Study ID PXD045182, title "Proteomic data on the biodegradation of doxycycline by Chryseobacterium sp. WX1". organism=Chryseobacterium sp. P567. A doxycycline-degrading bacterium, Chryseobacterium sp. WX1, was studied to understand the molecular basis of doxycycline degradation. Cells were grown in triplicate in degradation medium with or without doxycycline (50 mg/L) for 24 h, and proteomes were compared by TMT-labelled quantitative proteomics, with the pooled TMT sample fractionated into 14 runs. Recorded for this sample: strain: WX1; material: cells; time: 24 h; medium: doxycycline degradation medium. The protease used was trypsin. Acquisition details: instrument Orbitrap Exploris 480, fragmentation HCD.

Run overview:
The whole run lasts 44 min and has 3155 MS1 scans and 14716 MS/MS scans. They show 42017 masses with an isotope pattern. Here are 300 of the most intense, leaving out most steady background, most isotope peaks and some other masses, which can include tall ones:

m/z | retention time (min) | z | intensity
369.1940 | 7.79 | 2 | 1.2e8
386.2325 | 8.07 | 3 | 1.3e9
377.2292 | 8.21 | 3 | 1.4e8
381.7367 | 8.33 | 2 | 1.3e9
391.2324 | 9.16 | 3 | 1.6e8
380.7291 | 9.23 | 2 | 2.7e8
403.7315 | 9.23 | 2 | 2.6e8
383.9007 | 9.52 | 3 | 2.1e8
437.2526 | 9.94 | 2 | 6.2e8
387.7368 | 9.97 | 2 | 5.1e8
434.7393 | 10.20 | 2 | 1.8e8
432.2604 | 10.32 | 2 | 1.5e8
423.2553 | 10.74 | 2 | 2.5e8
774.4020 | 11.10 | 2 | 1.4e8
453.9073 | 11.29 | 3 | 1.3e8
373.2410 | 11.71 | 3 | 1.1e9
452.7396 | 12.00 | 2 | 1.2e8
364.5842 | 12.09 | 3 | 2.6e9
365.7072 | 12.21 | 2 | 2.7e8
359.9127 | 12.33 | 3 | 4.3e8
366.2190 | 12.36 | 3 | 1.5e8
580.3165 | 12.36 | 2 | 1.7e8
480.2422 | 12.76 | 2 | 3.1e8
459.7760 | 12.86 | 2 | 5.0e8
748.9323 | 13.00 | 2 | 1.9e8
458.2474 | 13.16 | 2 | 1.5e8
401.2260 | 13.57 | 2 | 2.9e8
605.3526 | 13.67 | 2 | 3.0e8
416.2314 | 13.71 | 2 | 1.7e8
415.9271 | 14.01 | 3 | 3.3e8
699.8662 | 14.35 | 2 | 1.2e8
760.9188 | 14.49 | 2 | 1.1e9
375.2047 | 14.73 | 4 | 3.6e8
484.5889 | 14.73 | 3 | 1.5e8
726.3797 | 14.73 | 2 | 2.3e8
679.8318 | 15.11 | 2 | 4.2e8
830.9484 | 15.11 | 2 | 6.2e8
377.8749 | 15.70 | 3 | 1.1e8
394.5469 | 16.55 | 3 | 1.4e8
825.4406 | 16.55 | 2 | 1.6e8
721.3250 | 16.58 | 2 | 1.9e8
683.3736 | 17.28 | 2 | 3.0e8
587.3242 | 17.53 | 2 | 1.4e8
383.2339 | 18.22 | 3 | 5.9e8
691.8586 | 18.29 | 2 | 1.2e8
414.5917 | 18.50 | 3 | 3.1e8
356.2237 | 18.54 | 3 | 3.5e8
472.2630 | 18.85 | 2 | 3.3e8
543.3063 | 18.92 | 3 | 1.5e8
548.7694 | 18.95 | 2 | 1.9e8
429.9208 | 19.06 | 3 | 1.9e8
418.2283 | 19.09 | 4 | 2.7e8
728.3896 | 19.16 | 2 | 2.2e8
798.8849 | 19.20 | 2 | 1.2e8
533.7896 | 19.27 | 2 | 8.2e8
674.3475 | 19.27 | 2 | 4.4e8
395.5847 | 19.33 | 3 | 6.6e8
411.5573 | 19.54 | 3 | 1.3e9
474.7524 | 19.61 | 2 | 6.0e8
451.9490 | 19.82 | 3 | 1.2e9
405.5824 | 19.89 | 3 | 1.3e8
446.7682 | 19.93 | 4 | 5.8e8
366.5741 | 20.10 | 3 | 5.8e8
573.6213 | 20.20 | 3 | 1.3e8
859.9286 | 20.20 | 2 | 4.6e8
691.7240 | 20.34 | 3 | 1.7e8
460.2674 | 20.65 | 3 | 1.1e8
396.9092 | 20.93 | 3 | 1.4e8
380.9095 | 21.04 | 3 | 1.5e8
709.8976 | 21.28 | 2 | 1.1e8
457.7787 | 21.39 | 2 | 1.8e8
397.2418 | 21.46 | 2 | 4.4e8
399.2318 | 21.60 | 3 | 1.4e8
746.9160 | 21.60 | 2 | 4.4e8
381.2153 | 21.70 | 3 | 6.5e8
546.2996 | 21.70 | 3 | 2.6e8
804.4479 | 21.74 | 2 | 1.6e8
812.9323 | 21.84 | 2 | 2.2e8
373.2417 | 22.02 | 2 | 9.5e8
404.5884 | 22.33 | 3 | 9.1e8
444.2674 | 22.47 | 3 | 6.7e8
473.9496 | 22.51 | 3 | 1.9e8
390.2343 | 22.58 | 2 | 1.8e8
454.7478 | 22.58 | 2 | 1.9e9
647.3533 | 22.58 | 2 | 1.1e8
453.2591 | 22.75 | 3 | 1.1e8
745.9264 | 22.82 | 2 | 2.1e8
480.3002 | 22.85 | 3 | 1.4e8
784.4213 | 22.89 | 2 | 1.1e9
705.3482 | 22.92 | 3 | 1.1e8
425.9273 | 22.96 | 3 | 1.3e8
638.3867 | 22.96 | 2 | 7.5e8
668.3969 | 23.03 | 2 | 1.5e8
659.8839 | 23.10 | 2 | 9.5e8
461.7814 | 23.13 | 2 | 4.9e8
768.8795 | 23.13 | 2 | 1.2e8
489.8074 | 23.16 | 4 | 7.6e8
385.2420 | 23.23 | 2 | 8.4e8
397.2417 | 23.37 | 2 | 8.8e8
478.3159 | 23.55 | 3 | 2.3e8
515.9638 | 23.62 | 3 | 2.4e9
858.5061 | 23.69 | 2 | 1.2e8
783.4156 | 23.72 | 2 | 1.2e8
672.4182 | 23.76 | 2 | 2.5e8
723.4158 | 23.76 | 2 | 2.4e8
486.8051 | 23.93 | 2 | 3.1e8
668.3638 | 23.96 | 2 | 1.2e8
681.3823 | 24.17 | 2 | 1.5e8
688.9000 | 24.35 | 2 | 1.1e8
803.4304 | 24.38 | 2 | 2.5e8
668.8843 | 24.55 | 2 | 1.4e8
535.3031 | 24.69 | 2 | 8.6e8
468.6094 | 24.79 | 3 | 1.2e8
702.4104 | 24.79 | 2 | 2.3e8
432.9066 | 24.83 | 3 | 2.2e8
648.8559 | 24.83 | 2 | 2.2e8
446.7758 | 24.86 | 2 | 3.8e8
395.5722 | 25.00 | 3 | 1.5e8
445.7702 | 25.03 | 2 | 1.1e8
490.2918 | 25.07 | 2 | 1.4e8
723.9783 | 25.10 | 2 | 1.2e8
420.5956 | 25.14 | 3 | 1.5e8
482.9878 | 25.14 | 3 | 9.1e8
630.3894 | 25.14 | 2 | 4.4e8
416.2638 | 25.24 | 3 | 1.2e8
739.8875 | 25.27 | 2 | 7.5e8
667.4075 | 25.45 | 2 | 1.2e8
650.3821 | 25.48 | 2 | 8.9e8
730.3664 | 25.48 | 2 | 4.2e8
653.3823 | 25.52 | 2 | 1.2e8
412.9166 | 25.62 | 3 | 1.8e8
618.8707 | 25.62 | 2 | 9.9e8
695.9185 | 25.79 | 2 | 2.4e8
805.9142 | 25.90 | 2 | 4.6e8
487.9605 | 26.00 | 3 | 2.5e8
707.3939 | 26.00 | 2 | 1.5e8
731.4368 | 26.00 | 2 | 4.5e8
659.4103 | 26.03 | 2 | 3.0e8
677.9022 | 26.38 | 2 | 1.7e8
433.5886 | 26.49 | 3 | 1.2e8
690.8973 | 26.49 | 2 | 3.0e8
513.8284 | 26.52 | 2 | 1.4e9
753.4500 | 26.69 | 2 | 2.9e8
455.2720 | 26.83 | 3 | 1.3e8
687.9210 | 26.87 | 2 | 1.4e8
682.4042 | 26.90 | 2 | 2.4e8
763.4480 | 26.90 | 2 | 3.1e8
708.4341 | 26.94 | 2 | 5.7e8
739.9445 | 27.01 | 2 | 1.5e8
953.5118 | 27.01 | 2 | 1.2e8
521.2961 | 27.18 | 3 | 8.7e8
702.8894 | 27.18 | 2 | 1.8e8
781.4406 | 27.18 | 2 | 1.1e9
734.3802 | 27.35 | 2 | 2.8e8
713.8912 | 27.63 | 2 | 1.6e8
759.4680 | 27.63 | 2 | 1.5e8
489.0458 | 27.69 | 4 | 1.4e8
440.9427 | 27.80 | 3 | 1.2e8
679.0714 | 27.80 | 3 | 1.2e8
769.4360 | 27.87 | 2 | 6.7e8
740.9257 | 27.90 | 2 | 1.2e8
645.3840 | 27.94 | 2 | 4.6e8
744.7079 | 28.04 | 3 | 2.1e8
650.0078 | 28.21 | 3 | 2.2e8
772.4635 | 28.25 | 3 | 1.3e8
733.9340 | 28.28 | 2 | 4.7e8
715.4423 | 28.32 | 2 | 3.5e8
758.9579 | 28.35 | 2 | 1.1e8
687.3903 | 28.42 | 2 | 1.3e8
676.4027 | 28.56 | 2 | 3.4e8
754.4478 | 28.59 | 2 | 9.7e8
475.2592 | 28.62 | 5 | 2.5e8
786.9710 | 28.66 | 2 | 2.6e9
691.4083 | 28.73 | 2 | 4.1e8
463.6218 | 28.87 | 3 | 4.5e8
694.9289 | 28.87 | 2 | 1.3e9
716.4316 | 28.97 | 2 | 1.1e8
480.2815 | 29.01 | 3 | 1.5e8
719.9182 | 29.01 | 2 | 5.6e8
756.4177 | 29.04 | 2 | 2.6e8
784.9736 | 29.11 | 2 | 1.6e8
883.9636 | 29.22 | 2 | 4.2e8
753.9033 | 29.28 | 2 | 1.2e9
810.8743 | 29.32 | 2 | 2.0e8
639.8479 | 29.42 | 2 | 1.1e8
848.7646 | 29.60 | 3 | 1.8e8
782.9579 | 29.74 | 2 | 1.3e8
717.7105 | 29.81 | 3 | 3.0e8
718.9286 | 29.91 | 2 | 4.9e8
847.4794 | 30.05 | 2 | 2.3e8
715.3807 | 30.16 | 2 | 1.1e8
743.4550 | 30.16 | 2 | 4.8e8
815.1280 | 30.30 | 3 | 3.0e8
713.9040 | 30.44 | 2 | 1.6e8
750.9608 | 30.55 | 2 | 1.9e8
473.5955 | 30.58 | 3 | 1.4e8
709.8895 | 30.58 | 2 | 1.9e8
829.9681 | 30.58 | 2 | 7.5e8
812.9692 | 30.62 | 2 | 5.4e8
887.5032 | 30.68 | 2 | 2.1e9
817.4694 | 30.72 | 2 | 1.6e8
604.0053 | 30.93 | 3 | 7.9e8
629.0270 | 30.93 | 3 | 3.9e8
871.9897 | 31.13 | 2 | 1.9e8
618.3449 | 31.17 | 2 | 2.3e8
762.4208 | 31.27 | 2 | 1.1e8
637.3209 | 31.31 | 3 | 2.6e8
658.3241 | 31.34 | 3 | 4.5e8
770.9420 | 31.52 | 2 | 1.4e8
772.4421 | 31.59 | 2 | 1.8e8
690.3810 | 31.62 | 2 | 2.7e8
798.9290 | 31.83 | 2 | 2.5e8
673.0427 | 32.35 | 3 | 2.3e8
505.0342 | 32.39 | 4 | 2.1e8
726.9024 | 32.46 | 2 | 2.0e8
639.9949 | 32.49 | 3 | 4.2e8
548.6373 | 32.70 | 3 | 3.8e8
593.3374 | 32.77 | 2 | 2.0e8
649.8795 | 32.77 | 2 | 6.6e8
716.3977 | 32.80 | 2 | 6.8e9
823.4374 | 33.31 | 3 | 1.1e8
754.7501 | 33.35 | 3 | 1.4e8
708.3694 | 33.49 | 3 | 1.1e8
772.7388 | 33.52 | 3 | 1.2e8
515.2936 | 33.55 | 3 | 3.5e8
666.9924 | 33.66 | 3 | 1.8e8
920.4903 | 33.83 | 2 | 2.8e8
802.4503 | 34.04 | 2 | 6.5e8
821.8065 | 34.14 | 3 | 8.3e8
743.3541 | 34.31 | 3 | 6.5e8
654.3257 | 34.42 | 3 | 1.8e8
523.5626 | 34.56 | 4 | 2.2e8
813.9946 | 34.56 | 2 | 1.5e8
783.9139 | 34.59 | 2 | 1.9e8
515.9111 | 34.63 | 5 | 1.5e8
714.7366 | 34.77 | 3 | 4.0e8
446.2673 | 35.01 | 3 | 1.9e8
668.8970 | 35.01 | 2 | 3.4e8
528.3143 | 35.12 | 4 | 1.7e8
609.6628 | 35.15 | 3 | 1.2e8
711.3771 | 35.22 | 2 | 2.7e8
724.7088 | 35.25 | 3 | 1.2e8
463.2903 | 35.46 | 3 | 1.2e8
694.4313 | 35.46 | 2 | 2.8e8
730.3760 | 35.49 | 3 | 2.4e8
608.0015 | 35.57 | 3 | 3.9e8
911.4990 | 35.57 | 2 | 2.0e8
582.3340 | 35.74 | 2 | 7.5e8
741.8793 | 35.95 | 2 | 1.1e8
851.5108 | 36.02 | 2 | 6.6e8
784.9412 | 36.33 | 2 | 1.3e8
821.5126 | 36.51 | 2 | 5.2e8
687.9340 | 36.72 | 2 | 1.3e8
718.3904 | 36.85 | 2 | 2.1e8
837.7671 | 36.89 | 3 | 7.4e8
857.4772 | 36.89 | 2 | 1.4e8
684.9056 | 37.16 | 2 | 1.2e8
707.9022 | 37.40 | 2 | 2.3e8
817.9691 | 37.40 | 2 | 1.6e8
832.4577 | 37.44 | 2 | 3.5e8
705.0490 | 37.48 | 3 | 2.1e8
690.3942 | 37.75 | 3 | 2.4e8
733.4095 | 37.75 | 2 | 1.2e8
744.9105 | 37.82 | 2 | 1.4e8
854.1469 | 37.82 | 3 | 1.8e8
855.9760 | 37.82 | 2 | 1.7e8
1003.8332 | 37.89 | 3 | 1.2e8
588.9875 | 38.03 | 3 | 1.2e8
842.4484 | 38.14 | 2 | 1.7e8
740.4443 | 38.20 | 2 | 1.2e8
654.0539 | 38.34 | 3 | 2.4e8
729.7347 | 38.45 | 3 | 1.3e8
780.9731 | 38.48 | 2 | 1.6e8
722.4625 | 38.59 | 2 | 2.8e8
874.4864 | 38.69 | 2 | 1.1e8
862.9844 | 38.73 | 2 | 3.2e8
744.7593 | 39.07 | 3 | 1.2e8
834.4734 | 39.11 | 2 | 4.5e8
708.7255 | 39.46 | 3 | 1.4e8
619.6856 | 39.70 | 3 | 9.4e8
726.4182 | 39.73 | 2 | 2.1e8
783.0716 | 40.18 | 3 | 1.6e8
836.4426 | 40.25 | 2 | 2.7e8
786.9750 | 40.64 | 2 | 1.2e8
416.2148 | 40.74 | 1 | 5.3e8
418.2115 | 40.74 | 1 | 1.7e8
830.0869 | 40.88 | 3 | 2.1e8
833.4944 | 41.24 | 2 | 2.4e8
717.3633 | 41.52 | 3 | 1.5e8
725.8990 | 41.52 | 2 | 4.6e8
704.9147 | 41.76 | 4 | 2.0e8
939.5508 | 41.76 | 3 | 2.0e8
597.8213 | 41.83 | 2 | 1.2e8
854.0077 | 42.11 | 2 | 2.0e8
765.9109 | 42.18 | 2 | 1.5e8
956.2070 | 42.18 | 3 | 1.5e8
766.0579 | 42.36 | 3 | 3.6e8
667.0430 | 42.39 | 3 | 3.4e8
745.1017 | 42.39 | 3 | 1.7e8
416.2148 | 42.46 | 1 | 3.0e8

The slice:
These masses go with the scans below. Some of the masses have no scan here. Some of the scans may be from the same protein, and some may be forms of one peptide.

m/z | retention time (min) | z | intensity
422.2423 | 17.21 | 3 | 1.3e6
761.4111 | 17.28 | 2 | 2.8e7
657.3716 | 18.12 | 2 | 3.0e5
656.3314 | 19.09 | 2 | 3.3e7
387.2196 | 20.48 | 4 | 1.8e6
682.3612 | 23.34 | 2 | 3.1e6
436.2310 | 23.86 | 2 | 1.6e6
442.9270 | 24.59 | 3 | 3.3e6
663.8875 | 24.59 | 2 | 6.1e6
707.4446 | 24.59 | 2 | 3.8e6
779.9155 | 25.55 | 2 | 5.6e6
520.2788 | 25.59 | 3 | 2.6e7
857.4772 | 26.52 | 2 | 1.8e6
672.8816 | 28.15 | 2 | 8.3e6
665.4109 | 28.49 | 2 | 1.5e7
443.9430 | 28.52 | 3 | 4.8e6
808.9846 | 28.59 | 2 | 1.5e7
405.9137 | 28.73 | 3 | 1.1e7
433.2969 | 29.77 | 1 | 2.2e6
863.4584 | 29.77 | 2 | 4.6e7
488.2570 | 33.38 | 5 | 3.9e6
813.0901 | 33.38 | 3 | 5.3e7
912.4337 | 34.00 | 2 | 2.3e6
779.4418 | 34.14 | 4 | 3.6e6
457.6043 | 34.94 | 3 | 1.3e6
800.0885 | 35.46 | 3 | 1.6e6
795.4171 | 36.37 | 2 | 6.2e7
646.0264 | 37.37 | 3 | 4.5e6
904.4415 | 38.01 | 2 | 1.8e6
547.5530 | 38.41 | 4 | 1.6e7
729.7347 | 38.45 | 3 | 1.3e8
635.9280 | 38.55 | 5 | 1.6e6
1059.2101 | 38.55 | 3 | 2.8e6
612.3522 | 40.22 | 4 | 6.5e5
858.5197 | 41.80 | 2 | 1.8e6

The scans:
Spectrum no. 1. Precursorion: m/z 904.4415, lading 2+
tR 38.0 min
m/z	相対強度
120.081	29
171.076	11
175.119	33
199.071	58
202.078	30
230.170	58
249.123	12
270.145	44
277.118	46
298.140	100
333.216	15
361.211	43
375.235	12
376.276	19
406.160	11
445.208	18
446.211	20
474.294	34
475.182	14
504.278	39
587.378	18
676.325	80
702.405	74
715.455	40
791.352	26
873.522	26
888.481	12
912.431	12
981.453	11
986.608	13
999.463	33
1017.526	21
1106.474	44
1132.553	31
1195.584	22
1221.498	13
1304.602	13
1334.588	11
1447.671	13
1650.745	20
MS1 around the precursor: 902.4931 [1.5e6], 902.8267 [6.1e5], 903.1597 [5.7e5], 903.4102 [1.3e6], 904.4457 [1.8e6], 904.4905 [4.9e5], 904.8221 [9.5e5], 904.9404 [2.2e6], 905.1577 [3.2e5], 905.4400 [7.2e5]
Best match: [TMT6plex]-MLLDWEN[Deamidated]GDETVR
How sure: 0.99
From: Arginine--tRNA ligase (argS, A0A411DKF6, Chryseobacterium indologenes)
Peak identities: y1 175.119; whole tag 230.170; a1 333.216; b1 361.211; y3 375.235; b2 474.294; y4 504.278; b3 587.378; y6 676.325; b4 702.405; y7 791.352; b5 888.481; b6 1017.526; y9 1106.474; b7 1132.553; y10 1221.498; b9 1304.602; y11 1334.588; y12 1447.671

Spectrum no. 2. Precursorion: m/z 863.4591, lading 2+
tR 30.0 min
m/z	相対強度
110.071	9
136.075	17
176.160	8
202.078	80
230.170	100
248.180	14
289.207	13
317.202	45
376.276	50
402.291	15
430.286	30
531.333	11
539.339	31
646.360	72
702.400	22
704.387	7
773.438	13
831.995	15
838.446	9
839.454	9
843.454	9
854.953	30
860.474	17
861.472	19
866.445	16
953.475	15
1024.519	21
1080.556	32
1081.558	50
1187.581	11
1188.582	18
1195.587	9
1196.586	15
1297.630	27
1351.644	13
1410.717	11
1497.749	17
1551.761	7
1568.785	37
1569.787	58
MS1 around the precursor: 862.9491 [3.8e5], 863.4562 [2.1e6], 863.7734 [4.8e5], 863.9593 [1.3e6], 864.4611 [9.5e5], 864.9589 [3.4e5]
Best match: [TMT6plex]-SITDGYSAYYK[TMT6plex]
How sure: 0.99
From: Peptidoglycan glycosyltransferase (EU348_18195, A0A411DRK9, Chryseobacterium indologenes)
Peak identities: Imm-Y 136.075; whole tag 230.170; a1 289.207; b1 317.202; y1 376.276; a2 402.291; b2 430.286; b3 531.333; y2 539.339; b4 646.360; y3 702.400; y4 773.438; a6 838.446; a6 M+1 839.454; y5 860.474; b6 866.445; b7 953.475; b8 1024.519; y7 1080.556; b9 1187.581; y8 1195.587

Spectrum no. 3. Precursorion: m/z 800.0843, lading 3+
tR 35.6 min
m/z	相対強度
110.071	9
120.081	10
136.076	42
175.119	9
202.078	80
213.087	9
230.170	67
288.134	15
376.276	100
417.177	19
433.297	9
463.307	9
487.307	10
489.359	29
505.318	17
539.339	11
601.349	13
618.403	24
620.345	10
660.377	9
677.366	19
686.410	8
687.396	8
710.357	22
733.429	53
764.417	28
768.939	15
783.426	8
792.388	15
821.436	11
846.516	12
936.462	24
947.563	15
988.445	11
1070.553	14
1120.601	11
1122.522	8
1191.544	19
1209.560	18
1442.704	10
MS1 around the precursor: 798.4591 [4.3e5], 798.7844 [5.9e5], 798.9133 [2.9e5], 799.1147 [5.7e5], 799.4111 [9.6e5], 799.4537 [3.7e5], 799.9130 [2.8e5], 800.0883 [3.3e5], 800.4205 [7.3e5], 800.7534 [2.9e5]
Best match: [TMT6plex]-GLSGGYGDEGSLQ[Deamidated]TIDEIK[TMT6plex]
How sure: 0.85
From: Peptidoglycan glycosyltransferase (EU348_18195, A0A411DRK9, Chryseobacterium indologenes)
Peak identities: Imm-Y 136.076; whole tag 230.170; y1 376.276; b3 487.307; y2 489.359; b5 601.349; y3 618.403; y4 733.429; b6 764.417; b7 821.436; y5 846.516; b8 936.462; y6 947.563; b10 1122.522; b11-H2O 1191.544; b11 1209.560

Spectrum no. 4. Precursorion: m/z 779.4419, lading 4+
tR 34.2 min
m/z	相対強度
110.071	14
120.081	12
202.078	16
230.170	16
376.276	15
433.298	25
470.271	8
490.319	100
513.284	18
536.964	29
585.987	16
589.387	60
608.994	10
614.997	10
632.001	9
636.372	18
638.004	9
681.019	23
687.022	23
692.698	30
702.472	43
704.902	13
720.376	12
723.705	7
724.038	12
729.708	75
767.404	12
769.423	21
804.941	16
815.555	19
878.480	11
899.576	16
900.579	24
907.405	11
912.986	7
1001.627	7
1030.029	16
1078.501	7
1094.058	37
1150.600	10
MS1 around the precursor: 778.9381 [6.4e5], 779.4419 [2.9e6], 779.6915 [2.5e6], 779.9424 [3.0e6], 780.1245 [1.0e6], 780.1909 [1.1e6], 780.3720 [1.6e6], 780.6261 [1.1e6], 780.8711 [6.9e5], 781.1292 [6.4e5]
Best match: [TMT6plex]-K[TMT6plex]GSSPNIEHEAFSSEQIILVGGK[TMT6plex]
How sure: 0.99
From: LysR family transcriptional regulator (EG352_20365, A0AAD0YZF8, Chryseobacterium indologenes)
Peak identities: Imm-H 110.071; Imm-F 120.081; whole tag 230.170; y1 376.276; y2 433.298; b9 3+ 470.271; y3 490.319; b10 3+ 513.284; b11 3+ 536.964; b12 3+ 585.987; y4 589.387; b13 3+ 614.997; b8 2+ 636.372; b15 3+ 687.022; y5 702.472; b9 2+ 704.902; b16 3+ 729.708; b17 3+ 767.404; b10 2+ 769.423; b11 2+ 804.941; y6 815.555; b12 2+ 878.480; b13-H2O 2+ 912.986; b15 2+ 1030.029; b16 2+ 1094.058; b17 2+ 1150.600

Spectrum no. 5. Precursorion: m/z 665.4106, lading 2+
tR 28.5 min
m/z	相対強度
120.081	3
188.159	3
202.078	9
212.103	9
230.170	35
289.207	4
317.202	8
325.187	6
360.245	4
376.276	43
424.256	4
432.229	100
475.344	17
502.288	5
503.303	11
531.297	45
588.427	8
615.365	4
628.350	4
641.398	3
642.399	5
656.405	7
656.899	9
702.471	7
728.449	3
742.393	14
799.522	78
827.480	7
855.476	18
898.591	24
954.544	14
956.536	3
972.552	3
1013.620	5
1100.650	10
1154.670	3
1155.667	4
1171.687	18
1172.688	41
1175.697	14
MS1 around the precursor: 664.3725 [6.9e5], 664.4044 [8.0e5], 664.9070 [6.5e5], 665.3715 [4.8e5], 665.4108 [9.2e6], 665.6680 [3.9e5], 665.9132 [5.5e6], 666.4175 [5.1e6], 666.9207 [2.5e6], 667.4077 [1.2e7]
Best match: [TMT6plex]-SDVPNLVK[TMT6plex]
How sure: 0.99
From: Deoxynucleoside kinase (EG352_06320, A0A1Z3W270, Chryseobacterium indologenes)
Peak identities: internal PN 212.103; whole tag 230.170; a1 289.207; b1 317.202; internal PNL 325.187; y1 376.276; internal VPNL 424.256; b2 432.229; y2 475.344; a3 503.303; b3 531.297; y3 588.427; b4 628.350; prec-H2O 2+ 656.405; prec-NH3 2+ 656.899; y4 702.471; b5 742.393; y5 799.522; a6 827.480; b6 855.476; y6 898.591; b7 954.544; y7 1013.620

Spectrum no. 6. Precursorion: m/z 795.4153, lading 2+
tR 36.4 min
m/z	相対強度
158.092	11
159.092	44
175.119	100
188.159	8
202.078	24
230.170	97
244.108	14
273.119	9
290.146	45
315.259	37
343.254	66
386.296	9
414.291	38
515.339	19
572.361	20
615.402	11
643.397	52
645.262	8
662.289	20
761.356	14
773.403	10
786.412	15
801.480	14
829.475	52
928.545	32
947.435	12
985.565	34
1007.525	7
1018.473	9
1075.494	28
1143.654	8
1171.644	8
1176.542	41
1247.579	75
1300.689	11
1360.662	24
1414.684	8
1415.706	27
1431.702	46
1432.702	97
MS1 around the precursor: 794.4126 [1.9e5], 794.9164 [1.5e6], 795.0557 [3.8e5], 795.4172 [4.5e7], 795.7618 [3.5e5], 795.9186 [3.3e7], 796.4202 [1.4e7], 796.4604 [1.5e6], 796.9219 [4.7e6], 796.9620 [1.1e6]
Best match: [TMT6plex]-LATGAWVGWEDR
How sure: 0.99
From: Peptidoglycan glycosyltransferase (EU348_18195, A0A411DRK9, Chryseobacterium indologenes)
Peak identities: y1-NH3 158.092; Imm-W 159.092; y1 175.119; whole tag 230.170; internal GW 244.108; y2-NH3 273.119; y2 290.146; a1 315.259; b1 343.254; a2 386.296; b2 414.291; b3 515.339; b4 572.361; a5 615.402; b5 643.397; y5-NH3 645.262; y5 662.289; y6 761.356; prec-H2O 2+ 786.412; a6 801.480; b6 829.475; b7 928.545; y7 947.435; b8 985.565; y8 1018.473; y9 1075.494; a9 1143.654; b9 1171.644; y10 1176.542; y11 1247.579; b10 1300.689; b11 1415.706

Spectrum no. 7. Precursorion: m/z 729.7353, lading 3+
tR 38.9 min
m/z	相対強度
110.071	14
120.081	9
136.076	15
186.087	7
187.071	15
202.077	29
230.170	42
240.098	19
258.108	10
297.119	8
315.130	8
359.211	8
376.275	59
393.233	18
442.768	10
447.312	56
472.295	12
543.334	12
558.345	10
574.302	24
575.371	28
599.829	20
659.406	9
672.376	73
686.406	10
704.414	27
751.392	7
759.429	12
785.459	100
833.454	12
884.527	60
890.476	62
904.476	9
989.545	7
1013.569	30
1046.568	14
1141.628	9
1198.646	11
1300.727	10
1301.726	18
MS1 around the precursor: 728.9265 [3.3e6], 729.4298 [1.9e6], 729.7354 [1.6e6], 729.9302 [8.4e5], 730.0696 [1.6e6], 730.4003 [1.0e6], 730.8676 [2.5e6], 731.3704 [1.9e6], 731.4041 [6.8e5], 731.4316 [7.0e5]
Best match: [TMT6plex]-EIAELVEQGVGEEQAK[TMT6plex]
How sure: 0.99
From: Arginine--tRNA ligase (argS, A0A411DKF6, Chryseobacterium indologenes)
Peak identities: internal QG 186.087; internal GE 187.071; whole tag 230.170; internal EQ-H2O 240.098; internal EQ 258.108; internal EQG-H2O 297.119; internal EQG 315.130; b1 359.211; y1 376.275; y2 447.312; b2 472.295; b3 543.334; y3-NH3 558.345; y3 575.371; b4 672.376; y4-H2O 686.406; y4 704.414; b5 785.459; y5 833.454; b6 884.527; y6 890.476; y7 989.545; b7 1013.569; y8 1046.568; b8 1141.628; b9 1198.646

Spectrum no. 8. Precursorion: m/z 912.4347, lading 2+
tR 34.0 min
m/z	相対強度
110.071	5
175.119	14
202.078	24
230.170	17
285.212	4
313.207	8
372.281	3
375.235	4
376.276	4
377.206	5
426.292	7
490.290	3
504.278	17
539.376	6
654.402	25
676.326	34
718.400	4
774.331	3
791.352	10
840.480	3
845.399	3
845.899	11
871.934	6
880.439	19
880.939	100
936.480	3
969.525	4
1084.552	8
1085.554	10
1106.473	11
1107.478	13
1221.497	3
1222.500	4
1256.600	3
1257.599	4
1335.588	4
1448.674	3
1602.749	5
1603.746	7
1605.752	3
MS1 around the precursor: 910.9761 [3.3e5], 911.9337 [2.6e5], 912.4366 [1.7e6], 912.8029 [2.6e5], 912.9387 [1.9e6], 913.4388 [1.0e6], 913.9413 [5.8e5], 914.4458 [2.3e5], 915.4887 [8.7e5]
Against scan 1, this peptide measures about 15.99 Da heavier. Shared peaks include that scan's y1, y3, y4, y6, y7, y9 and y10. Moved by the same mass: scan 1's b1 to 377.206, b2 to 490.290, b4 to 718.400.
Best match: [TMT6plex]-M[Oxidation]LLDWEN[Deamidated]GDETVR
How sure: 0.99
From: Arginine--tRNA ligase (argS, A0A411DKF6, Chryseobacterium indologenes)
Peak identities: y1 175.119; whole tag 230.170; y3 375.235; b1 377.206; b2-CH4SO 426.292; b2 490.290; y4 504.278; b3-CH4SO 539.376; b4-CH4SO 654.402; y6 676.326; b4 718.400; y7-NH3 774.331; y7 791.352; b5-CH4SO 840.480; prec-CH4SO 2+ 880.439; b6-CH4SO 969.525; b7-CH4SO 1084.552; b7-CH4SO M+1 1085.554; y9 1106.473; y9 M+1 1107.478; y10 1221.497; y10 M+1 1222.500; b9-CH4SO 1256.600; b9-CH4SO M+1 1257.599

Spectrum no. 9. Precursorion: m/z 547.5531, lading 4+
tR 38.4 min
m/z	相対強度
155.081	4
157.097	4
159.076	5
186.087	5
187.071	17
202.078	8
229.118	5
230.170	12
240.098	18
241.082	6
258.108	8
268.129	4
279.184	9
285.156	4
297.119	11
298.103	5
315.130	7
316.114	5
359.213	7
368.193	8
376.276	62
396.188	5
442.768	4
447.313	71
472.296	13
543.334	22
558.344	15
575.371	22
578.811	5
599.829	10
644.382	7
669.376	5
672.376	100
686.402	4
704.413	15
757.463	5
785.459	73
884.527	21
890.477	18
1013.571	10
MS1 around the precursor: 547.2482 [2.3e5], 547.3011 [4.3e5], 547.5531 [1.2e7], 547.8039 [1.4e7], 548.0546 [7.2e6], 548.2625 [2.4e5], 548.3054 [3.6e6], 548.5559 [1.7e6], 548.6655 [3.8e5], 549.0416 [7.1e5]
The same neutral mass as scan 7, at another charge. Shared peaks include that scan's b5, b6, b7, y1, y2, y3, y4 and y6.
Best match: [TMT6plex]-EIAELVEQGVGEEQAK[TMT6plex]
How sure: 0.99
From: Arginine--tRNA ligase (argS, A0A411DKF6, Chryseobacterium indologenes)
Peak identities: internal GV 157.097; internal GE-CO 159.076; internal QG 186.087; internal GE 187.071; internal VE 229.118; whole tag 230.170; internal EQ-H2O 240.098; internal EQ 258.108; internal QGV 285.156; internal EQG-H2O 297.119; internal GEE-H2O 298.103; internal EQG 315.130; internal GEE 316.114; b1 359.213; y1 376.276; y2 447.313; b2 472.296; b3 543.334; y3-NH3 558.344; y3 575.371; y9-H2O 2+ 578.811; a4 644.382; b4 672.376; y4-H2O 686.402; y4 704.413; a5 757.463; b5 785.459; b6 884.527; y6 890.477; b7 1013.571

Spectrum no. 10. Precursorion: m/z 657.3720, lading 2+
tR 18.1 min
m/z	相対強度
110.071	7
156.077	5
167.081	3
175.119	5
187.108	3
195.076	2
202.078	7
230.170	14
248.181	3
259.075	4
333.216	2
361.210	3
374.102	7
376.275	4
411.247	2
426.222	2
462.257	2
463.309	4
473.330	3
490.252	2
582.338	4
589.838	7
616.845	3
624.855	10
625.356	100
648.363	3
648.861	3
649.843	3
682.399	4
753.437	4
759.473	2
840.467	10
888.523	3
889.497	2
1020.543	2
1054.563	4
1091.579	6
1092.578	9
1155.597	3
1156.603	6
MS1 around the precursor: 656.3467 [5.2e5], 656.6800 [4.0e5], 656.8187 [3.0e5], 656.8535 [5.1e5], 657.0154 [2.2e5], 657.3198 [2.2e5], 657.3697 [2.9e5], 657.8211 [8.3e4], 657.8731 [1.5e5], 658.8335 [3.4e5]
Best match: [TMT6plex]-TLTLTEHNR
How sure: 0.35
From: DNA mismatch repair protein MutS (EU348_03770, A0A411DIY9, Chryseobacterium indologenes), if the peptide is right
Peak identities: Imm-H 110.071; y1 175.119; whole tag 230.170; y3 426.222; prec-H2O 2+ 648.363; prec-NH3 2+ 648.861; b5 759.473; b6 888.523

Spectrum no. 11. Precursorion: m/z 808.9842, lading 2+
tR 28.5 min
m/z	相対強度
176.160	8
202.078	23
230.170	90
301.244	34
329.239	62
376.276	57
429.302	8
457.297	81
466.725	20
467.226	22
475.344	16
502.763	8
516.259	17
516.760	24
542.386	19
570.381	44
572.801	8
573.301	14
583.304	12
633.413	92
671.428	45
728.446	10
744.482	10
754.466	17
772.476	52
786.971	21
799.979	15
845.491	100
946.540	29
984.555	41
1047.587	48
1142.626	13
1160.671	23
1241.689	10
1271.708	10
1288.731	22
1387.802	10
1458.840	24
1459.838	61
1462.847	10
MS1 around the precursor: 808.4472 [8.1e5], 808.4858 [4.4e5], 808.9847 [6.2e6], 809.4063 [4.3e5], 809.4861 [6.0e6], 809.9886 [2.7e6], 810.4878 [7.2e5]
Best match: [TMT6plex]-VQITTPDGTVK[TMT6plex]
How sure: 0.99
From: RagB/SusD family nutrient uptake outer membrane protein (EG352_16800, A0AAD1DWK8, Chryseobacterium indologenes)
Peak identities: whole tag 230.170; a1 301.244; b1 329.239; y1 376.276; a2 429.302; b2 457.297; y2 475.344; a3 542.386; b3 570.381; y4 633.413; b4 671.428; a5 744.482; b5-H2O 754.466; b5 772.476; prec-H2O 2+ 799.979; y6 845.491; y7 946.540; b7 984.555; y8 1047.587; b9 1142.626; y9 1160.671; b10 1241.689; y10-NH3 1271.708; y10 1288.731

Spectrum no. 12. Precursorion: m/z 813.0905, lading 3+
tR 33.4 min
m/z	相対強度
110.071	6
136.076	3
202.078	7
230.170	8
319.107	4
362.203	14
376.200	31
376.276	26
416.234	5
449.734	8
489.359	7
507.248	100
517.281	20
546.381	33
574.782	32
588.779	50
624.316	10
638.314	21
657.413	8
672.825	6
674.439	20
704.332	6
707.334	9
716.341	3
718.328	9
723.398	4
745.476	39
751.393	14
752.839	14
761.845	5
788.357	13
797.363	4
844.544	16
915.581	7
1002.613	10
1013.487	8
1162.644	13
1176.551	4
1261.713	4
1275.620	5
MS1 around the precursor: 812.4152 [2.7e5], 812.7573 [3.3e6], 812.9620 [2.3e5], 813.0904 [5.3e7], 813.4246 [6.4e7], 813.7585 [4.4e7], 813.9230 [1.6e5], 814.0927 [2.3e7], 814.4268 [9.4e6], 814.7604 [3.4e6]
Best match: [TMT6plex]-GETPHFDYVC[Carbamidomethyl]SAVAQGIK[TMT6plex]
How sure: 0.99
From: 6,7-dimethyl-8-ribityllumazine synthase (ribH, A0A1Z3W6J3, Chryseobacterium indologenes)
Peak identities: Imm-H 110.071; Imm-Y 136.076; whole tag 230.170; internal C[Carbamidomethyl]SA 319.107; b5 2+ 376.200; y1 376.276; b2 416.234; b6 2+ 449.734; y2 489.359; b7 2+ 507.248; b3 517.281; y3 546.381; b8 2+ 588.779; b9 2+ 638.314; y4-NH3 657.413; y4 674.439; b10 2+ 718.328; a5 723.398; y5 745.476; b5 751.393; b11-H2O 2+ 752.839; b11 2+ 761.845; b12-H2O 2+ 788.357; b12 2+ 797.363; y6 844.544; y7 915.581; y8 1002.613; b7 1013.487; y9 1162.644; b8 1176.551; y10 1261.713; b9 1275.620

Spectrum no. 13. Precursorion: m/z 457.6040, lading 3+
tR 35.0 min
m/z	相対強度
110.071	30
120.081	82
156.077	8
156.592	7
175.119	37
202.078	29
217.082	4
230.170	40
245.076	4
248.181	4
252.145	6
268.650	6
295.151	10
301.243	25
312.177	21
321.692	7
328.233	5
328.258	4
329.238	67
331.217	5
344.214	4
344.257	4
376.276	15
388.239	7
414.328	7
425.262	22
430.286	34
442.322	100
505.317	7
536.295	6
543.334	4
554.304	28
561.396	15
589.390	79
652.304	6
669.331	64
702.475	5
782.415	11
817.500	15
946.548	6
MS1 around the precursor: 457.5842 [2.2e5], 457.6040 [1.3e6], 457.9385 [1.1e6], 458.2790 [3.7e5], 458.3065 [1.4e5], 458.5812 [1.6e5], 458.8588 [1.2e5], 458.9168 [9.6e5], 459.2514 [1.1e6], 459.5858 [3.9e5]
Best match: [TMT6plex]-VLFIDEIHR
How sure: 0.99
From: Holliday junction branch migration complex subunit RuvB (ruvB, A0A0N0IUI6, Chryseobacterium indologenes)
Peak identities: Imm-H 110.071; Imm-F 120.081; y2 2+ 156.592; y1 175.119; internal DE-CO 217.082; whole tag 230.170; internal DE 245.076; y4-H2O 2+ 268.650; y2-NH3 295.151; a1 301.243; y2 312.177; b1 329.238; a2 414.328; y3 425.262; b2 442.322; y4-H2O 536.295; y4 554.304; a3 561.396; b3 589.390; y5-NH3 652.304; y5 669.331; b4 702.475; y6 782.415; b5 817.500; b6 946.548

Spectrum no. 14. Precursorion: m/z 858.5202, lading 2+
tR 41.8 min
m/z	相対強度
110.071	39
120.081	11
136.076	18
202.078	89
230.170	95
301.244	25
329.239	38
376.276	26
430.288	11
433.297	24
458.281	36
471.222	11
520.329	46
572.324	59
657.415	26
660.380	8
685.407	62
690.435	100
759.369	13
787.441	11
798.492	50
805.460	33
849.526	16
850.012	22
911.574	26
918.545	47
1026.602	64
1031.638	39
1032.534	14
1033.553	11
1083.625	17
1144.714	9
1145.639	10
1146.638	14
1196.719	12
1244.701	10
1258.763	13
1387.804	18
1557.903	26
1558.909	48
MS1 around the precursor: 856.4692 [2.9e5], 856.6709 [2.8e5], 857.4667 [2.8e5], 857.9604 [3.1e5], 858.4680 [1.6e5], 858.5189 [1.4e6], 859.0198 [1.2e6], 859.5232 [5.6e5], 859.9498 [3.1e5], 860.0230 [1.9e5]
Best match: [TMT6plex]-VENIILDGISGK[TMT6plex]
How sure: 0.99
From: MORN repeat variant (EU348_11705, A0A411DN61, Chryseobacterium indologenes)
Peak identities: whole tag 230.170; a1 301.244; b1 329.239; y1 376.276; a2 430.288; y2 433.297; b2 458.281; y3 520.329; b3 572.324; a4 657.415; b4 685.407; y5 690.435; b5 798.492; y6 805.460; prec-NH3 2+ 850.012; b6 911.574; y7 918.545; b7 1026.602; y8 1031.638; b8 1083.625; y9 1144.714; b9 1196.719; y10 1258.763; y11 1387.804

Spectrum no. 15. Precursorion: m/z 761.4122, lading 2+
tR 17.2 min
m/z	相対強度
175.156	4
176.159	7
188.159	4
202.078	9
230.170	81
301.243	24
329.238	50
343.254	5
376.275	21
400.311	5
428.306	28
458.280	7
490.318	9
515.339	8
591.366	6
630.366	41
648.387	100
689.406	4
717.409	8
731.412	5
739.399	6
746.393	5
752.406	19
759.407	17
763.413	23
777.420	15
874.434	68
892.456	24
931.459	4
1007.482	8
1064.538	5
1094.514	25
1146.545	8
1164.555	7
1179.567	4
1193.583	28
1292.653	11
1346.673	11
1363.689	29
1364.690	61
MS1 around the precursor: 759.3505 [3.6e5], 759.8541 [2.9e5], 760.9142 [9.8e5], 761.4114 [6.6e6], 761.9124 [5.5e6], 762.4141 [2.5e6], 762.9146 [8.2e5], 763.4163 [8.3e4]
Best match: [TMT6plex]-IDGTEGSQEK[TMT6plex]
How sure: 0.90
From: RagB/SusD family nutrient uptake outer membrane protein (EG352_16800, A0AAD1DWK8, Chryseobacterium indologenes)
Peak identities: whole tag 230.170; b1 343.254; y1 376.275; b2 458.280; prec-H2O 2+ 752.406; y8 1064.538; b9 1146.545; y9 1179.567

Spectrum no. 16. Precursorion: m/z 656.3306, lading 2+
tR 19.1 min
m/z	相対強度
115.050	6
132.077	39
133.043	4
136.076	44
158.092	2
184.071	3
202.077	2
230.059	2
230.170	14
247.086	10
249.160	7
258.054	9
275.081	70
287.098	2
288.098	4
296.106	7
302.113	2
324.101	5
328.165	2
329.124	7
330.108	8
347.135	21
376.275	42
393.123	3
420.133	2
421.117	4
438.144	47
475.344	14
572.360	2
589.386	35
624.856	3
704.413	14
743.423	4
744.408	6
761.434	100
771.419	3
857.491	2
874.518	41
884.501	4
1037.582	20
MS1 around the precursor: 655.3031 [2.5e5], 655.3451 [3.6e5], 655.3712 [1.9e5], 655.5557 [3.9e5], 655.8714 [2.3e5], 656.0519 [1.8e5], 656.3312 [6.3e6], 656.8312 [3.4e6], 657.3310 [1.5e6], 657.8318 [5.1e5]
Best match: NC[Carbamidomethyl]YIGDNVK[TMT6plex]
How sure: 0.99
From: Glucose-1-phosphate adenylyltransferase (EU348_07535, A0A411DL60, Chryseobacterium indologenes)
Peak identities: Imm-C(cam) 133.043; Imm-Y 136.076; whole tag 230.170; a2 247.086; b2-NH3 258.054; b2 275.081; internal GDN 287.098; internal C[Carbamidomethyl]Y-CO 296.106; internal C[Carbamidomethyl]Y 324.101; y1 376.275; b3-H2O 420.133; b3-NH3 421.117; b3 438.144; y2 475.344; y3-NH3 572.360; y3 589.386; y4 704.413; y5-H2O 743.423; y5-NH3 744.408; y5 761.434; y6-NH3 857.491; y6 874.518; y7 1037.582

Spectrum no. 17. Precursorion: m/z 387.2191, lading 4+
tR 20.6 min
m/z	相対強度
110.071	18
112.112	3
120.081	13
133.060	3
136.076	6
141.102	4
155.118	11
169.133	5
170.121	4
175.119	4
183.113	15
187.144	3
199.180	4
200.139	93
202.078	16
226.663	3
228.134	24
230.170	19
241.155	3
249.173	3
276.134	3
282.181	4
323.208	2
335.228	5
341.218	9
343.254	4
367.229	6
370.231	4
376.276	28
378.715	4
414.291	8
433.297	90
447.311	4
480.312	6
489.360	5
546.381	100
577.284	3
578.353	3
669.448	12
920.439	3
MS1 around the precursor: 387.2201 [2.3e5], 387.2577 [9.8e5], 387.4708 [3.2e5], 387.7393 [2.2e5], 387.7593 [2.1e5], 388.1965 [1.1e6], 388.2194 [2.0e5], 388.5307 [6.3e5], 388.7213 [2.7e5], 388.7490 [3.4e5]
Best match: [TMT6plex]-HFQYDHIK[TMT6plex]
How sure: 0.60
From: Peptidoglycan glycosyltransferase (EU348_18195, A0A411DRK9, Chryseobacterium indologenes), if the peptide is right
Peak identities: Imm-H 110.071; Imm-F 120.081; Imm-Y 136.076; whole tag 230.170; b1 367.229; y1 376.276; y2 489.360; b7-NH3 2+ 577.284; b5 920.439

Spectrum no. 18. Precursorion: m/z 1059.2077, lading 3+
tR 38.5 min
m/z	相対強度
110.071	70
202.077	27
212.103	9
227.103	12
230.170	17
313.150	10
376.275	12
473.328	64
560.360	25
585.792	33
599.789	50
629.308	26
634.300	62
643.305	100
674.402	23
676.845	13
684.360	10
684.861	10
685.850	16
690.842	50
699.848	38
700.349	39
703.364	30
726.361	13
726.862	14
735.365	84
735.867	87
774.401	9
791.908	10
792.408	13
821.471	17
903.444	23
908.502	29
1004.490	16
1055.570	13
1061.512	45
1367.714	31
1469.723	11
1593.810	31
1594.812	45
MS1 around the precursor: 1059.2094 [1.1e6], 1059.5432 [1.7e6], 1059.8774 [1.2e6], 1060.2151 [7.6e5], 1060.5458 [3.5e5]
Best match: [TMT6plex]-NLMDAETGHSLALPEPNTFSFNSPK[TMT6plex]
How sure: 0.99
From: UvrABC system protein A (uvrA, A0A411DID4, Chryseobacterium indologenes)
Peak identities: Imm-H 110.071; internal PN 212.103; internal PE 227.103; whole tag 230.170; internal PNT 313.150; y1 376.275; y2 473.328; y3 560.360; b9 2+ 599.789; b10-H2O 2+ 634.300; b10 2+ 643.305; y4 674.402; y10 2+ 684.360; y10 2+ M+1 684.861; b11-H2O 2+ 690.842; b11 2+ 699.848; b11 2+ M+1 700.349; b4 703.364; b12-H2O 2+ 726.361; b12-H2O 2+ M+1 726.862; b12 2+ 735.365; b12 2+ M+1 735.867; b5 774.401; b13 2+ 791.908; b13 2+ M+1 792.408; y5 821.471; b6 903.444; y6 908.502; b7 1004.490; y7 1055.570; b8 1061.512; y10 1367.714; b12 1469.723; y12 1593.810; y12 M+1 1594.812

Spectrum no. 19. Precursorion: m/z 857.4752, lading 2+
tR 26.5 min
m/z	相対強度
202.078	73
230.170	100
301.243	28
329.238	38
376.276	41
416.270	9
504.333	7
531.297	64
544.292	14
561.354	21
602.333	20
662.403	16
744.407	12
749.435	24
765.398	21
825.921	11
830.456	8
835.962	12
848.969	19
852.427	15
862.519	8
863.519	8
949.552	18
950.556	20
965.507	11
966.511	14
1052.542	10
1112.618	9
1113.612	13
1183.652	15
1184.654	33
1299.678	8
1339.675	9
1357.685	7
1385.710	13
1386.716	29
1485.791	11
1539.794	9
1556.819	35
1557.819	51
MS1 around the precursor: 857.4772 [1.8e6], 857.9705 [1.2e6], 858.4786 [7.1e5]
Best match: [TMT6plex]-VSDAYSLSTGQK[TMT6plex]
How sure: 0.99
From: UvrABC system protein A (uvrA, A0A411DID4, Chryseobacterium indologenes)
Peak identities: whole tag 230.170; a1 301.243; b1 329.238; y1 376.276; b2 416.270; y2 504.333; b3 531.297; y3 561.354; b4 602.333; y4 662.403; y5 749.435; b5 765.398; b6 852.427; y6 862.519; y6 M+1 863.519; y7 949.552; y7 M+1 950.556; b7 965.507; b7 M+1 966.511; b8 1052.542; y8 1112.618; y9 1183.652; y11 1385.710

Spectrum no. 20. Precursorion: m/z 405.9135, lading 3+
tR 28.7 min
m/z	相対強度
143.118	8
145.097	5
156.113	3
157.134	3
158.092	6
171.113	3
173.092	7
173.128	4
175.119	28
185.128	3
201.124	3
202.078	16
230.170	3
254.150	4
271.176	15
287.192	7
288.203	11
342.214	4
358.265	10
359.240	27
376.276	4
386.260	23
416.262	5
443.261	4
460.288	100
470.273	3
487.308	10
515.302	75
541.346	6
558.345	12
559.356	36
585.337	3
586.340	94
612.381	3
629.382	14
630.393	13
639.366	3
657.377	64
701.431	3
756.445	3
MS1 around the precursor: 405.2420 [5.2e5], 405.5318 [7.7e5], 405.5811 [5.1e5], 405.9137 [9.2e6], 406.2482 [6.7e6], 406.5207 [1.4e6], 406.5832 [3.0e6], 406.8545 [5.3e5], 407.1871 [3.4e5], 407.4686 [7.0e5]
Best match: [TMT6plex]-GVEAAVTALR
How sure: 0.99
From: 6,7-dimethyl-8-ribityllumazine synthase (ribH, A0A1Z3W6J3, Chryseobacterium indologenes)
Peak identities: internal AV-CO 143.118; internal TA-CO 145.097; internal AL-CO 157.134; y1-NH3 158.092; internal AV 171.113; internal TA 173.092; internal VT-CO 173.128; y1 175.119; internal AL 185.128; internal VT 201.124; whole tag 230.170; y2-NH3 271.176; b1 287.192; y2 288.203; y3-NH3 342.214; a2 358.265; y3 359.240; b2 386.260; y4-NH3 443.261; y4 460.288; a3 487.308; b3 515.302; y5-H2O 541.346; a4 558.345; y5 559.356; b4 586.340; y6-H2O 612.381; a5 629.382; y6 630.393; b5-H2O 639.366; b5 657.377; y7 701.431; b6 756.445

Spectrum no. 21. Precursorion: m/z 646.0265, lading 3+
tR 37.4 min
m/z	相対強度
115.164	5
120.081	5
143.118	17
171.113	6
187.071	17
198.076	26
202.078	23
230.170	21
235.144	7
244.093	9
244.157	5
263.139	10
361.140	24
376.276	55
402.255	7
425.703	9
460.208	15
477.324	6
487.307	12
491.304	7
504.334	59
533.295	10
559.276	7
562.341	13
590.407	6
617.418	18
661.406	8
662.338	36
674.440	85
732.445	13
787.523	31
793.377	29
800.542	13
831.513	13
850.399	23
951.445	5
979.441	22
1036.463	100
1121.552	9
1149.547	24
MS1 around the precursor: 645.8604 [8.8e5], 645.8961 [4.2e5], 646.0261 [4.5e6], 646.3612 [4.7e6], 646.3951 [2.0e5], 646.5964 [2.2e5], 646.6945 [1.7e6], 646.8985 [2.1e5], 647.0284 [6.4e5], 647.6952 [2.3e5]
Best match: [TMT6plex]-TAMEMGEGIIGIQK[TMT6plex]
How sure: 0.65
Also possible: [TMT6plex]-TAMEMGEGLIGIQK[TMT6plex] 0.35
These differ only by I and L, which have the same mass.
From: UvrABC system protein A (uvrA, A0A411DID4, Chryseobacterium indologenes)
Peak identities for the leading candidate: internal GI-CO 143.118; internal GI 171.113; internal GE 187.071; whole tag 230.170; internal GEG 244.093; y2-NH3 2+ 244.157; y1 376.276; b2 402.255; y2-NH3 487.307; y2 504.334; b3 533.295; y3 617.418; b4 662.338; y4 674.440; y5 787.523; b5 793.377; b6 850.399; a7 951.445; b7 979.441; b8 1036.463; a9 1121.552; b9 1149.547

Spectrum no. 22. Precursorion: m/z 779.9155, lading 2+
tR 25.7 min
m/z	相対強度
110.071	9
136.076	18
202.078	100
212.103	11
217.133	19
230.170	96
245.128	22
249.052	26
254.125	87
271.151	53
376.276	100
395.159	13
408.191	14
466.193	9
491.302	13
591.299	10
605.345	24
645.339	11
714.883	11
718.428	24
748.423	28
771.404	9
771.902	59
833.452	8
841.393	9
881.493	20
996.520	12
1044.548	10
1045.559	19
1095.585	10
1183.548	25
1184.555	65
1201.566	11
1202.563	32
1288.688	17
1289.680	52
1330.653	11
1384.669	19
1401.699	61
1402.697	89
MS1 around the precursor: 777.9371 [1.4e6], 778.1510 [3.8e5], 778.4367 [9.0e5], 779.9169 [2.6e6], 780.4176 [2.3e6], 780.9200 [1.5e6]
Best match: NRPFYYLNDK[TMT6plex]
How sure: 0.99
From: Peptidoglycan glycosyltransferase (EU348_18195, A0A411DRK9, Chryseobacterium indologenes)
Peak identities: Imm-Y 136.076; whole tag 230.170; b2-NH3 254.125; b2 271.151; y1 376.276; internal PFY 408.191; y2 491.302; y3 605.345; y4 718.428; prec-NH3 2+ 771.404; b6 841.393; y5 881.493; y6 1044.548; b9 1183.548; y8 1288.688

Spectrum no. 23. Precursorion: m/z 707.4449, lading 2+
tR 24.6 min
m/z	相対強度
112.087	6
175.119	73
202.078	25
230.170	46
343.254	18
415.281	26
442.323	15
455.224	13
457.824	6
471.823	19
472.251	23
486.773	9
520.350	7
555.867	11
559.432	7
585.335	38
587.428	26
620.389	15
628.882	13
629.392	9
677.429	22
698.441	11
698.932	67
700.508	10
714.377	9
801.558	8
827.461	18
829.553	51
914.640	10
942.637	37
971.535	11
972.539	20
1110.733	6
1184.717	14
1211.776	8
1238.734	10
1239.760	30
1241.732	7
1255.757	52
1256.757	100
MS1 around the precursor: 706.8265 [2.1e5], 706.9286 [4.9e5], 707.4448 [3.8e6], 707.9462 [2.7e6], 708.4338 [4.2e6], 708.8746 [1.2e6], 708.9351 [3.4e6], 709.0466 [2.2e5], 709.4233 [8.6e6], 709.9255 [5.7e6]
Best match: [TMT6plex]-K[TMT6plex]IEIPAER
How sure: 0.99
From: UvrABC system protein A (uvrA, A0A411DID4, Chryseobacterium indologenes)
Peak identities: Imm-R-NH3 112.087; y1 175.119; whole tag 230.170; y4-NH3 455.224; b4 2+ 471.823; y4 472.251; b5 2+ 520.350; b6 2+ 555.867; a1 559.432; y5 585.335; b1 587.428; b7 2+ 620.389; prec-H2O 2+ 698.441; prec-NH3 2+ 698.932; b2 700.508; y6 714.377; a3 801.558; y7 827.461; b3 829.553; a4 914.640; b4 942.637; b6 1110.733; a7 1211.776; b7 1239.760

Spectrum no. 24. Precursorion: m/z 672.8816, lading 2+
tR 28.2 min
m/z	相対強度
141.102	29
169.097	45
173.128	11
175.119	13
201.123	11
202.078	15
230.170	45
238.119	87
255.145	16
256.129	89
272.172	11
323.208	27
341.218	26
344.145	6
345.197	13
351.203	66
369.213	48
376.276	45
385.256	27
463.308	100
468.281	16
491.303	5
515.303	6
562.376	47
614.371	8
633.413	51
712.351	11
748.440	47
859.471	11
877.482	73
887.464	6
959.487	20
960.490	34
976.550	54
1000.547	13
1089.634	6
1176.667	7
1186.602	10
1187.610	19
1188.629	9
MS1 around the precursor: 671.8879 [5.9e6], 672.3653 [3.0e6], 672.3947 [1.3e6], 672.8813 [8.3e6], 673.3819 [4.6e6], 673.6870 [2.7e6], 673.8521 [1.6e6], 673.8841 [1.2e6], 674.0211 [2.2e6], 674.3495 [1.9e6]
Best match: [TMT6plex]-DLGVTEDIPR at M+1
How sure: 0.75
From: Peptidoglycan glycosyltransferase (EU348_18195, A0A411DRK9, Chryseobacterium indologenes), if the peptide is right
Peak identities: y1 175.119; whole tag 230.170; y2-NH3 255.145; y2 272.172; b1 345.197; y3 385.256; b3 515.303; b4 614.371; b7 959.487; b7 M+1 960.490

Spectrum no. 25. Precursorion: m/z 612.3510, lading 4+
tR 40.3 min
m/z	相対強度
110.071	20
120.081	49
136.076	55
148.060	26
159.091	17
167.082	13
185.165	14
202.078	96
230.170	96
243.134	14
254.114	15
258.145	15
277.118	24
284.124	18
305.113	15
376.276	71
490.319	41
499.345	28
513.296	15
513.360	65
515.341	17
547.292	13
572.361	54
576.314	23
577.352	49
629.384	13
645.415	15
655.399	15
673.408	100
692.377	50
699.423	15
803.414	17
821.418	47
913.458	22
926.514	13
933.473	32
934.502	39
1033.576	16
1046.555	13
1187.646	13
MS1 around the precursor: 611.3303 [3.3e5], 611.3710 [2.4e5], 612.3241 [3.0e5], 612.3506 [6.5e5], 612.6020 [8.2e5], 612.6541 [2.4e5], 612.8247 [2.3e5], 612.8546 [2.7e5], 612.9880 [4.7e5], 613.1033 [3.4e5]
Best match: [TMT6plex]-VSVGTPSSVSGILVLEDSNK[TMT6plex]
How sure: 0.99
From: Uncharacterized protein (EU348_07590, A0A411DKZ1, Chryseobacterium indologenes)
Peak identities: whole tag 230.170; internal LE 243.134; internal VGT 258.145; y1 376.276; y2 490.319; b3 515.341; b4 572.361; y3 577.352; a5 645.415; b5-H2O 655.399; b5 673.408; y4 692.377; y5-H2O 803.414; y5 821.418; b8-H2O 926.514; y6 934.502; y7 1033.576; b11 1187.646

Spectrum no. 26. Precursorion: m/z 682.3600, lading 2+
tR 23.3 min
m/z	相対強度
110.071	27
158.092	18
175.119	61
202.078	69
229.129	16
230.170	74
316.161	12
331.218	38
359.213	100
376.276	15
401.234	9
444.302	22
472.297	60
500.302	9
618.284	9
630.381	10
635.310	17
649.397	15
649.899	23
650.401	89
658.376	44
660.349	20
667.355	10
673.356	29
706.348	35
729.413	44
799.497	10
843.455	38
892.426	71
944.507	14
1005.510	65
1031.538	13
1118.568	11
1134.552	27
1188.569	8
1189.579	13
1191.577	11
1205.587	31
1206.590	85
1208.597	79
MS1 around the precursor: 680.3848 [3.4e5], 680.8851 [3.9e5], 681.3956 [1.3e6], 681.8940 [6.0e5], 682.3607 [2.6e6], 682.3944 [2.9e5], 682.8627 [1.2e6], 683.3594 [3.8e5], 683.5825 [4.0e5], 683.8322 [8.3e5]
Best match: [TMT6plex]-EIWANTSSAR
How sure: 0.99
From: DUF58 domain-containing protein (EU348_03865, A0A411DJ25, Chryseobacterium indologenes)
Peak identities: y1-NH3 158.092; y1 175.119; y2-NH3 229.129; whole tag 230.170; y3-NH3 316.161; a1 331.218; b1 359.213; a2 444.302; b2 472.297; y6-NH3 618.284; a3 630.381; y6 635.310; b3 658.376; prec-H2O 2+ 673.356; y7 706.348; b4 729.413; b5 843.455; y8 892.426; b6 944.507; y9 1005.510; b7 1031.538; b8 1118.568

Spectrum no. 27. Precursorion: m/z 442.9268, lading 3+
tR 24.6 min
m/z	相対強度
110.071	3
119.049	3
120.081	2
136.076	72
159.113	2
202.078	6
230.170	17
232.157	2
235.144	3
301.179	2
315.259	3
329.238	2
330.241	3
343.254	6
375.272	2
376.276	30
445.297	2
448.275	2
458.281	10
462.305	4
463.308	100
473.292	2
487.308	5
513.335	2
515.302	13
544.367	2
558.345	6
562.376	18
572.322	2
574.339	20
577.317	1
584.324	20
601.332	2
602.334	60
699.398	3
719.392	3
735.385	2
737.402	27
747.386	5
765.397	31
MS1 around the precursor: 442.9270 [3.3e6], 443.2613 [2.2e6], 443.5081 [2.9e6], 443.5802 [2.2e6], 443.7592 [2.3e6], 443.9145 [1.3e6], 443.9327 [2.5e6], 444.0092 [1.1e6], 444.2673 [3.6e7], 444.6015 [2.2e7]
Best match: [TMT6plex]-IN[Deamidated]GSYVSK[TMT6plex]
How sure: 0.99
From: Glucose-1-phosphate adenylyltransferase (EU348_07535, A0A411DL60, Chryseobacterium indologenes)
Peak identities: Imm-Y 136.076; whole tag 230.170; y2 2+ 232.157; a1 315.259; b1 343.254; y1 376.276; y2-H2O 445.297; b2 458.281; y2 463.308; a3 487.308; b3 515.302; y3-H2O 544.367; y3 562.376; a4 574.339; b4-H2O 584.324; b4 602.334; a5 737.402; b5-H2O 747.386; b5 765.397

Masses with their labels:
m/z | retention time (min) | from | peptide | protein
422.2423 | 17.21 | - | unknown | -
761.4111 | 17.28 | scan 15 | [TMT6plex]-IDGTEGSQEK[TMT6plex] | RagB/SusD family nutrient uptake outer membrane protein (A0AAD1DWK8)
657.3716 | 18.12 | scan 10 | [TMT6plex]-TLTLTEHNR (only a guess) | DNA mismatch repair protein MutS (A0A411DIY9), if the peptide is right
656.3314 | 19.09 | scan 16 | NC[Carbamidomethyl]YIGDNVK[TMT6plex] | Glucose-1-phosphate adenylyltransferase (A0A411DL60)
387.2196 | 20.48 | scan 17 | [TMT6plex]-HFQYDHIK[TMT6plex] (uncertain) | Peptidoglycan glycosyltransferase (A0A411DRK9), if the peptide is right
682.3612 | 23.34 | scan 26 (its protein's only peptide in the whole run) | [TMT6plex]-EIWANTSSAR | DUF58 domain-containing protein (A0A411DJ25) (rests on one peptide)
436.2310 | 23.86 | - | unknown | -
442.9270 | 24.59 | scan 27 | [TMT6plex]-IN[Deamidated]GSYVSK[TMT6plex] | Glucose-1-phosphate adenylyltransferase (A0A411DL60)
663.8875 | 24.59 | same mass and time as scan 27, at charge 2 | [TMT6plex]-IN[Deamidated]GSYVSK[TMT6plex] | Glucose-1-phosphate adenylyltransferase (A0A411DL60)
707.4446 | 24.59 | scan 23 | [TMT6plex]-K[TMT6plex]IEIPAER | uvrA
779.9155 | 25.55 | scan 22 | NRPFYYLNDK[TMT6plex] | Peptidoglycan glycosyltransferase (A0A411DRK9)
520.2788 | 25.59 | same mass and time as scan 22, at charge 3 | NRPFYYLNDK[TMT6plex] | Peptidoglycan glycosyltransferase (A0A411DRK9)
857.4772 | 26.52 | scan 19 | [TMT6plex]-VSDAYSLSTGQK[TMT6plex] | uvrA
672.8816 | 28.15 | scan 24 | [TMT6plex]-DLGVTEDIPR at M+1 (uncertain) | Peptidoglycan glycosyltransferase (A0A411DRK9), if the peptide is right
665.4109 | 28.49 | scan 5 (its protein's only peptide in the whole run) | [TMT6plex]-SDVPNLVK[TMT6plex] | Deoxynucleoside kinase (A0A1Z3W270) (rests on one peptide)
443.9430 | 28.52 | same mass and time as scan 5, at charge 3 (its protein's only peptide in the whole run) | [TMT6plex]-SDVPNLVK[TMT6plex] | Deoxynucleoside kinase (A0A1Z3W270) (rests on one peptide)
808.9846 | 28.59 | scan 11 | [TMT6plex]-VQITTPDGTVK[TMT6plex] | RagB/SusD family nutrient uptake outer membrane protein (A0AAD1DWK8)
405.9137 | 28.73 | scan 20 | [TMT6plex]-GVEAAVTALR | ribH
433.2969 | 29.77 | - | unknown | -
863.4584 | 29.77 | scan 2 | [TMT6plex]-SITDGYSAYYK[TMT6plex] | Peptidoglycan glycosyltransferase (A0A411DRK9)
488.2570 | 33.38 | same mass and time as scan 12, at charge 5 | [TMT6plex]-GETPHFDYVC[Carbamidomethyl]SAVAQGIK[TMT6plex] | ribH
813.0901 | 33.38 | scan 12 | [TMT6plex]-GETPHFDYVC[Carbamidomethyl]SAVAQGIK[TMT6plex] | ribH
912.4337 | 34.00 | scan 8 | [TMT6plex]-M[Oxidation]LLDWEN[Deamidated]GDETVR | argS
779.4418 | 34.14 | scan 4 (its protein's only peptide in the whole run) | [TMT6plex]-K[TMT6plex]GSSPNIEHEAFSSEQIILVGGK[TMT6plex] | LysR family transcriptional regulator (A0AAD0YZF8) (rests on one peptide)
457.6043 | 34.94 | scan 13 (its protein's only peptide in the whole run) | [TMT6plex]-VLFIDEIHR | ruvB (rests on one peptide)
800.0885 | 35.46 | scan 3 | [TMT6plex]-GLSGGYGDEGSLQ[Deamidated]TIDEIK[TMT6plex] | Peptidoglycan glycosyltransferase (A0A411DRK9)
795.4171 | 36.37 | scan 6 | [TMT6plex]-LATGAWVGWEDR | Peptidoglycan glycosyltransferase (A0A411DRK9)
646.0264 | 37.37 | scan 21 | [TMT6plex]-TAMEMGEGIIGIQK[TMT6plex] (I or L uncertain) | uvrA
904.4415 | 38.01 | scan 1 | [TMT6plex]-MLLDWEN[Deamidated]GDETVR | argS
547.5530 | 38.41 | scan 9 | [TMT6plex]-EIAELVEQGVGEEQAK[TMT6plex] | argS
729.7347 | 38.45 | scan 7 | [TMT6plex]-EIAELVEQGVGEEQAK[TMT6plex] | argS
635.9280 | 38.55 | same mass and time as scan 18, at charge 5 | [TMT6plex]-NLMDAETGHSLALPEPNTFSFNSPK[TMT6plex] | uvrA
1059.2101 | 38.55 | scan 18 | [TMT6plex]-NLMDAETGHSLALPEPNTFSFNSPK[TMT6plex] | uvrA
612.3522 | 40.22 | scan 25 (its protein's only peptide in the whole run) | [TMT6plex]-VSVGTPSSVSGILVLEDSNK[TMT6plex] | Uncharacterized protein (A0A411DKZ1) (rests on one peptide)
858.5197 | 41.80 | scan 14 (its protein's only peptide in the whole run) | [TMT6plex]-VENIILDGISGK[TMT6plex] | MORN repeat variant (A0A411DN61) (rests on one peptide)

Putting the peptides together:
- Scans 1, 7, 8 and 9: 2 peptides of Arginine--tRNA ligase (argS, A0A411DKF6, Chryseobacterium indologenes). These scans cover residues 204-219 and 231-243 of its 586 residues.
- Scans 2, 3, 6 and 22: 4 peptides of Peptidoglycan glycosyltransferase (EU348_18195, A0A411DRK9, Chryseobacterium indologenes). These scans cover residues 285-295, 362-371, 673-684 and 740-758 of its 792 residues. Scans 17 and 24 may belong here too.
- Scans 11 and 15: 2 peptides of RagB/SusD family nutrient uptake outer membrane protein (EG352_16800, A0AAD1DWK8, Chryseobacterium indologenes). These scans cover residues 128-137 and 447-457 of its 497 residues.
- Scans 12 and 20: 2 peptides of 6,7-dimethyl-8-ribityllumazine synthase (ribH, A0A1Z3W6J3, Chryseobacterium indologenes). These scans cover residues 91-108 and 143-152 of its 172 residues.
- Scans 16 and 27: 2 peptides of Glucose-1-phosphate adenylyltransferase (EU348_07535, A0A411DL60, Chryseobacterium indologenes). These scans cover residues 295-302 and 377-385 of its 422 residues.
- Scans 18, 19, 21 and 23: 4 peptides of UvrABC system protein A (uvrA, A0A411DID4, Chryseobacterium indologenes). These scans cover residues 119-130, 228-241, 253-277 and 601-608 of its 943 residues.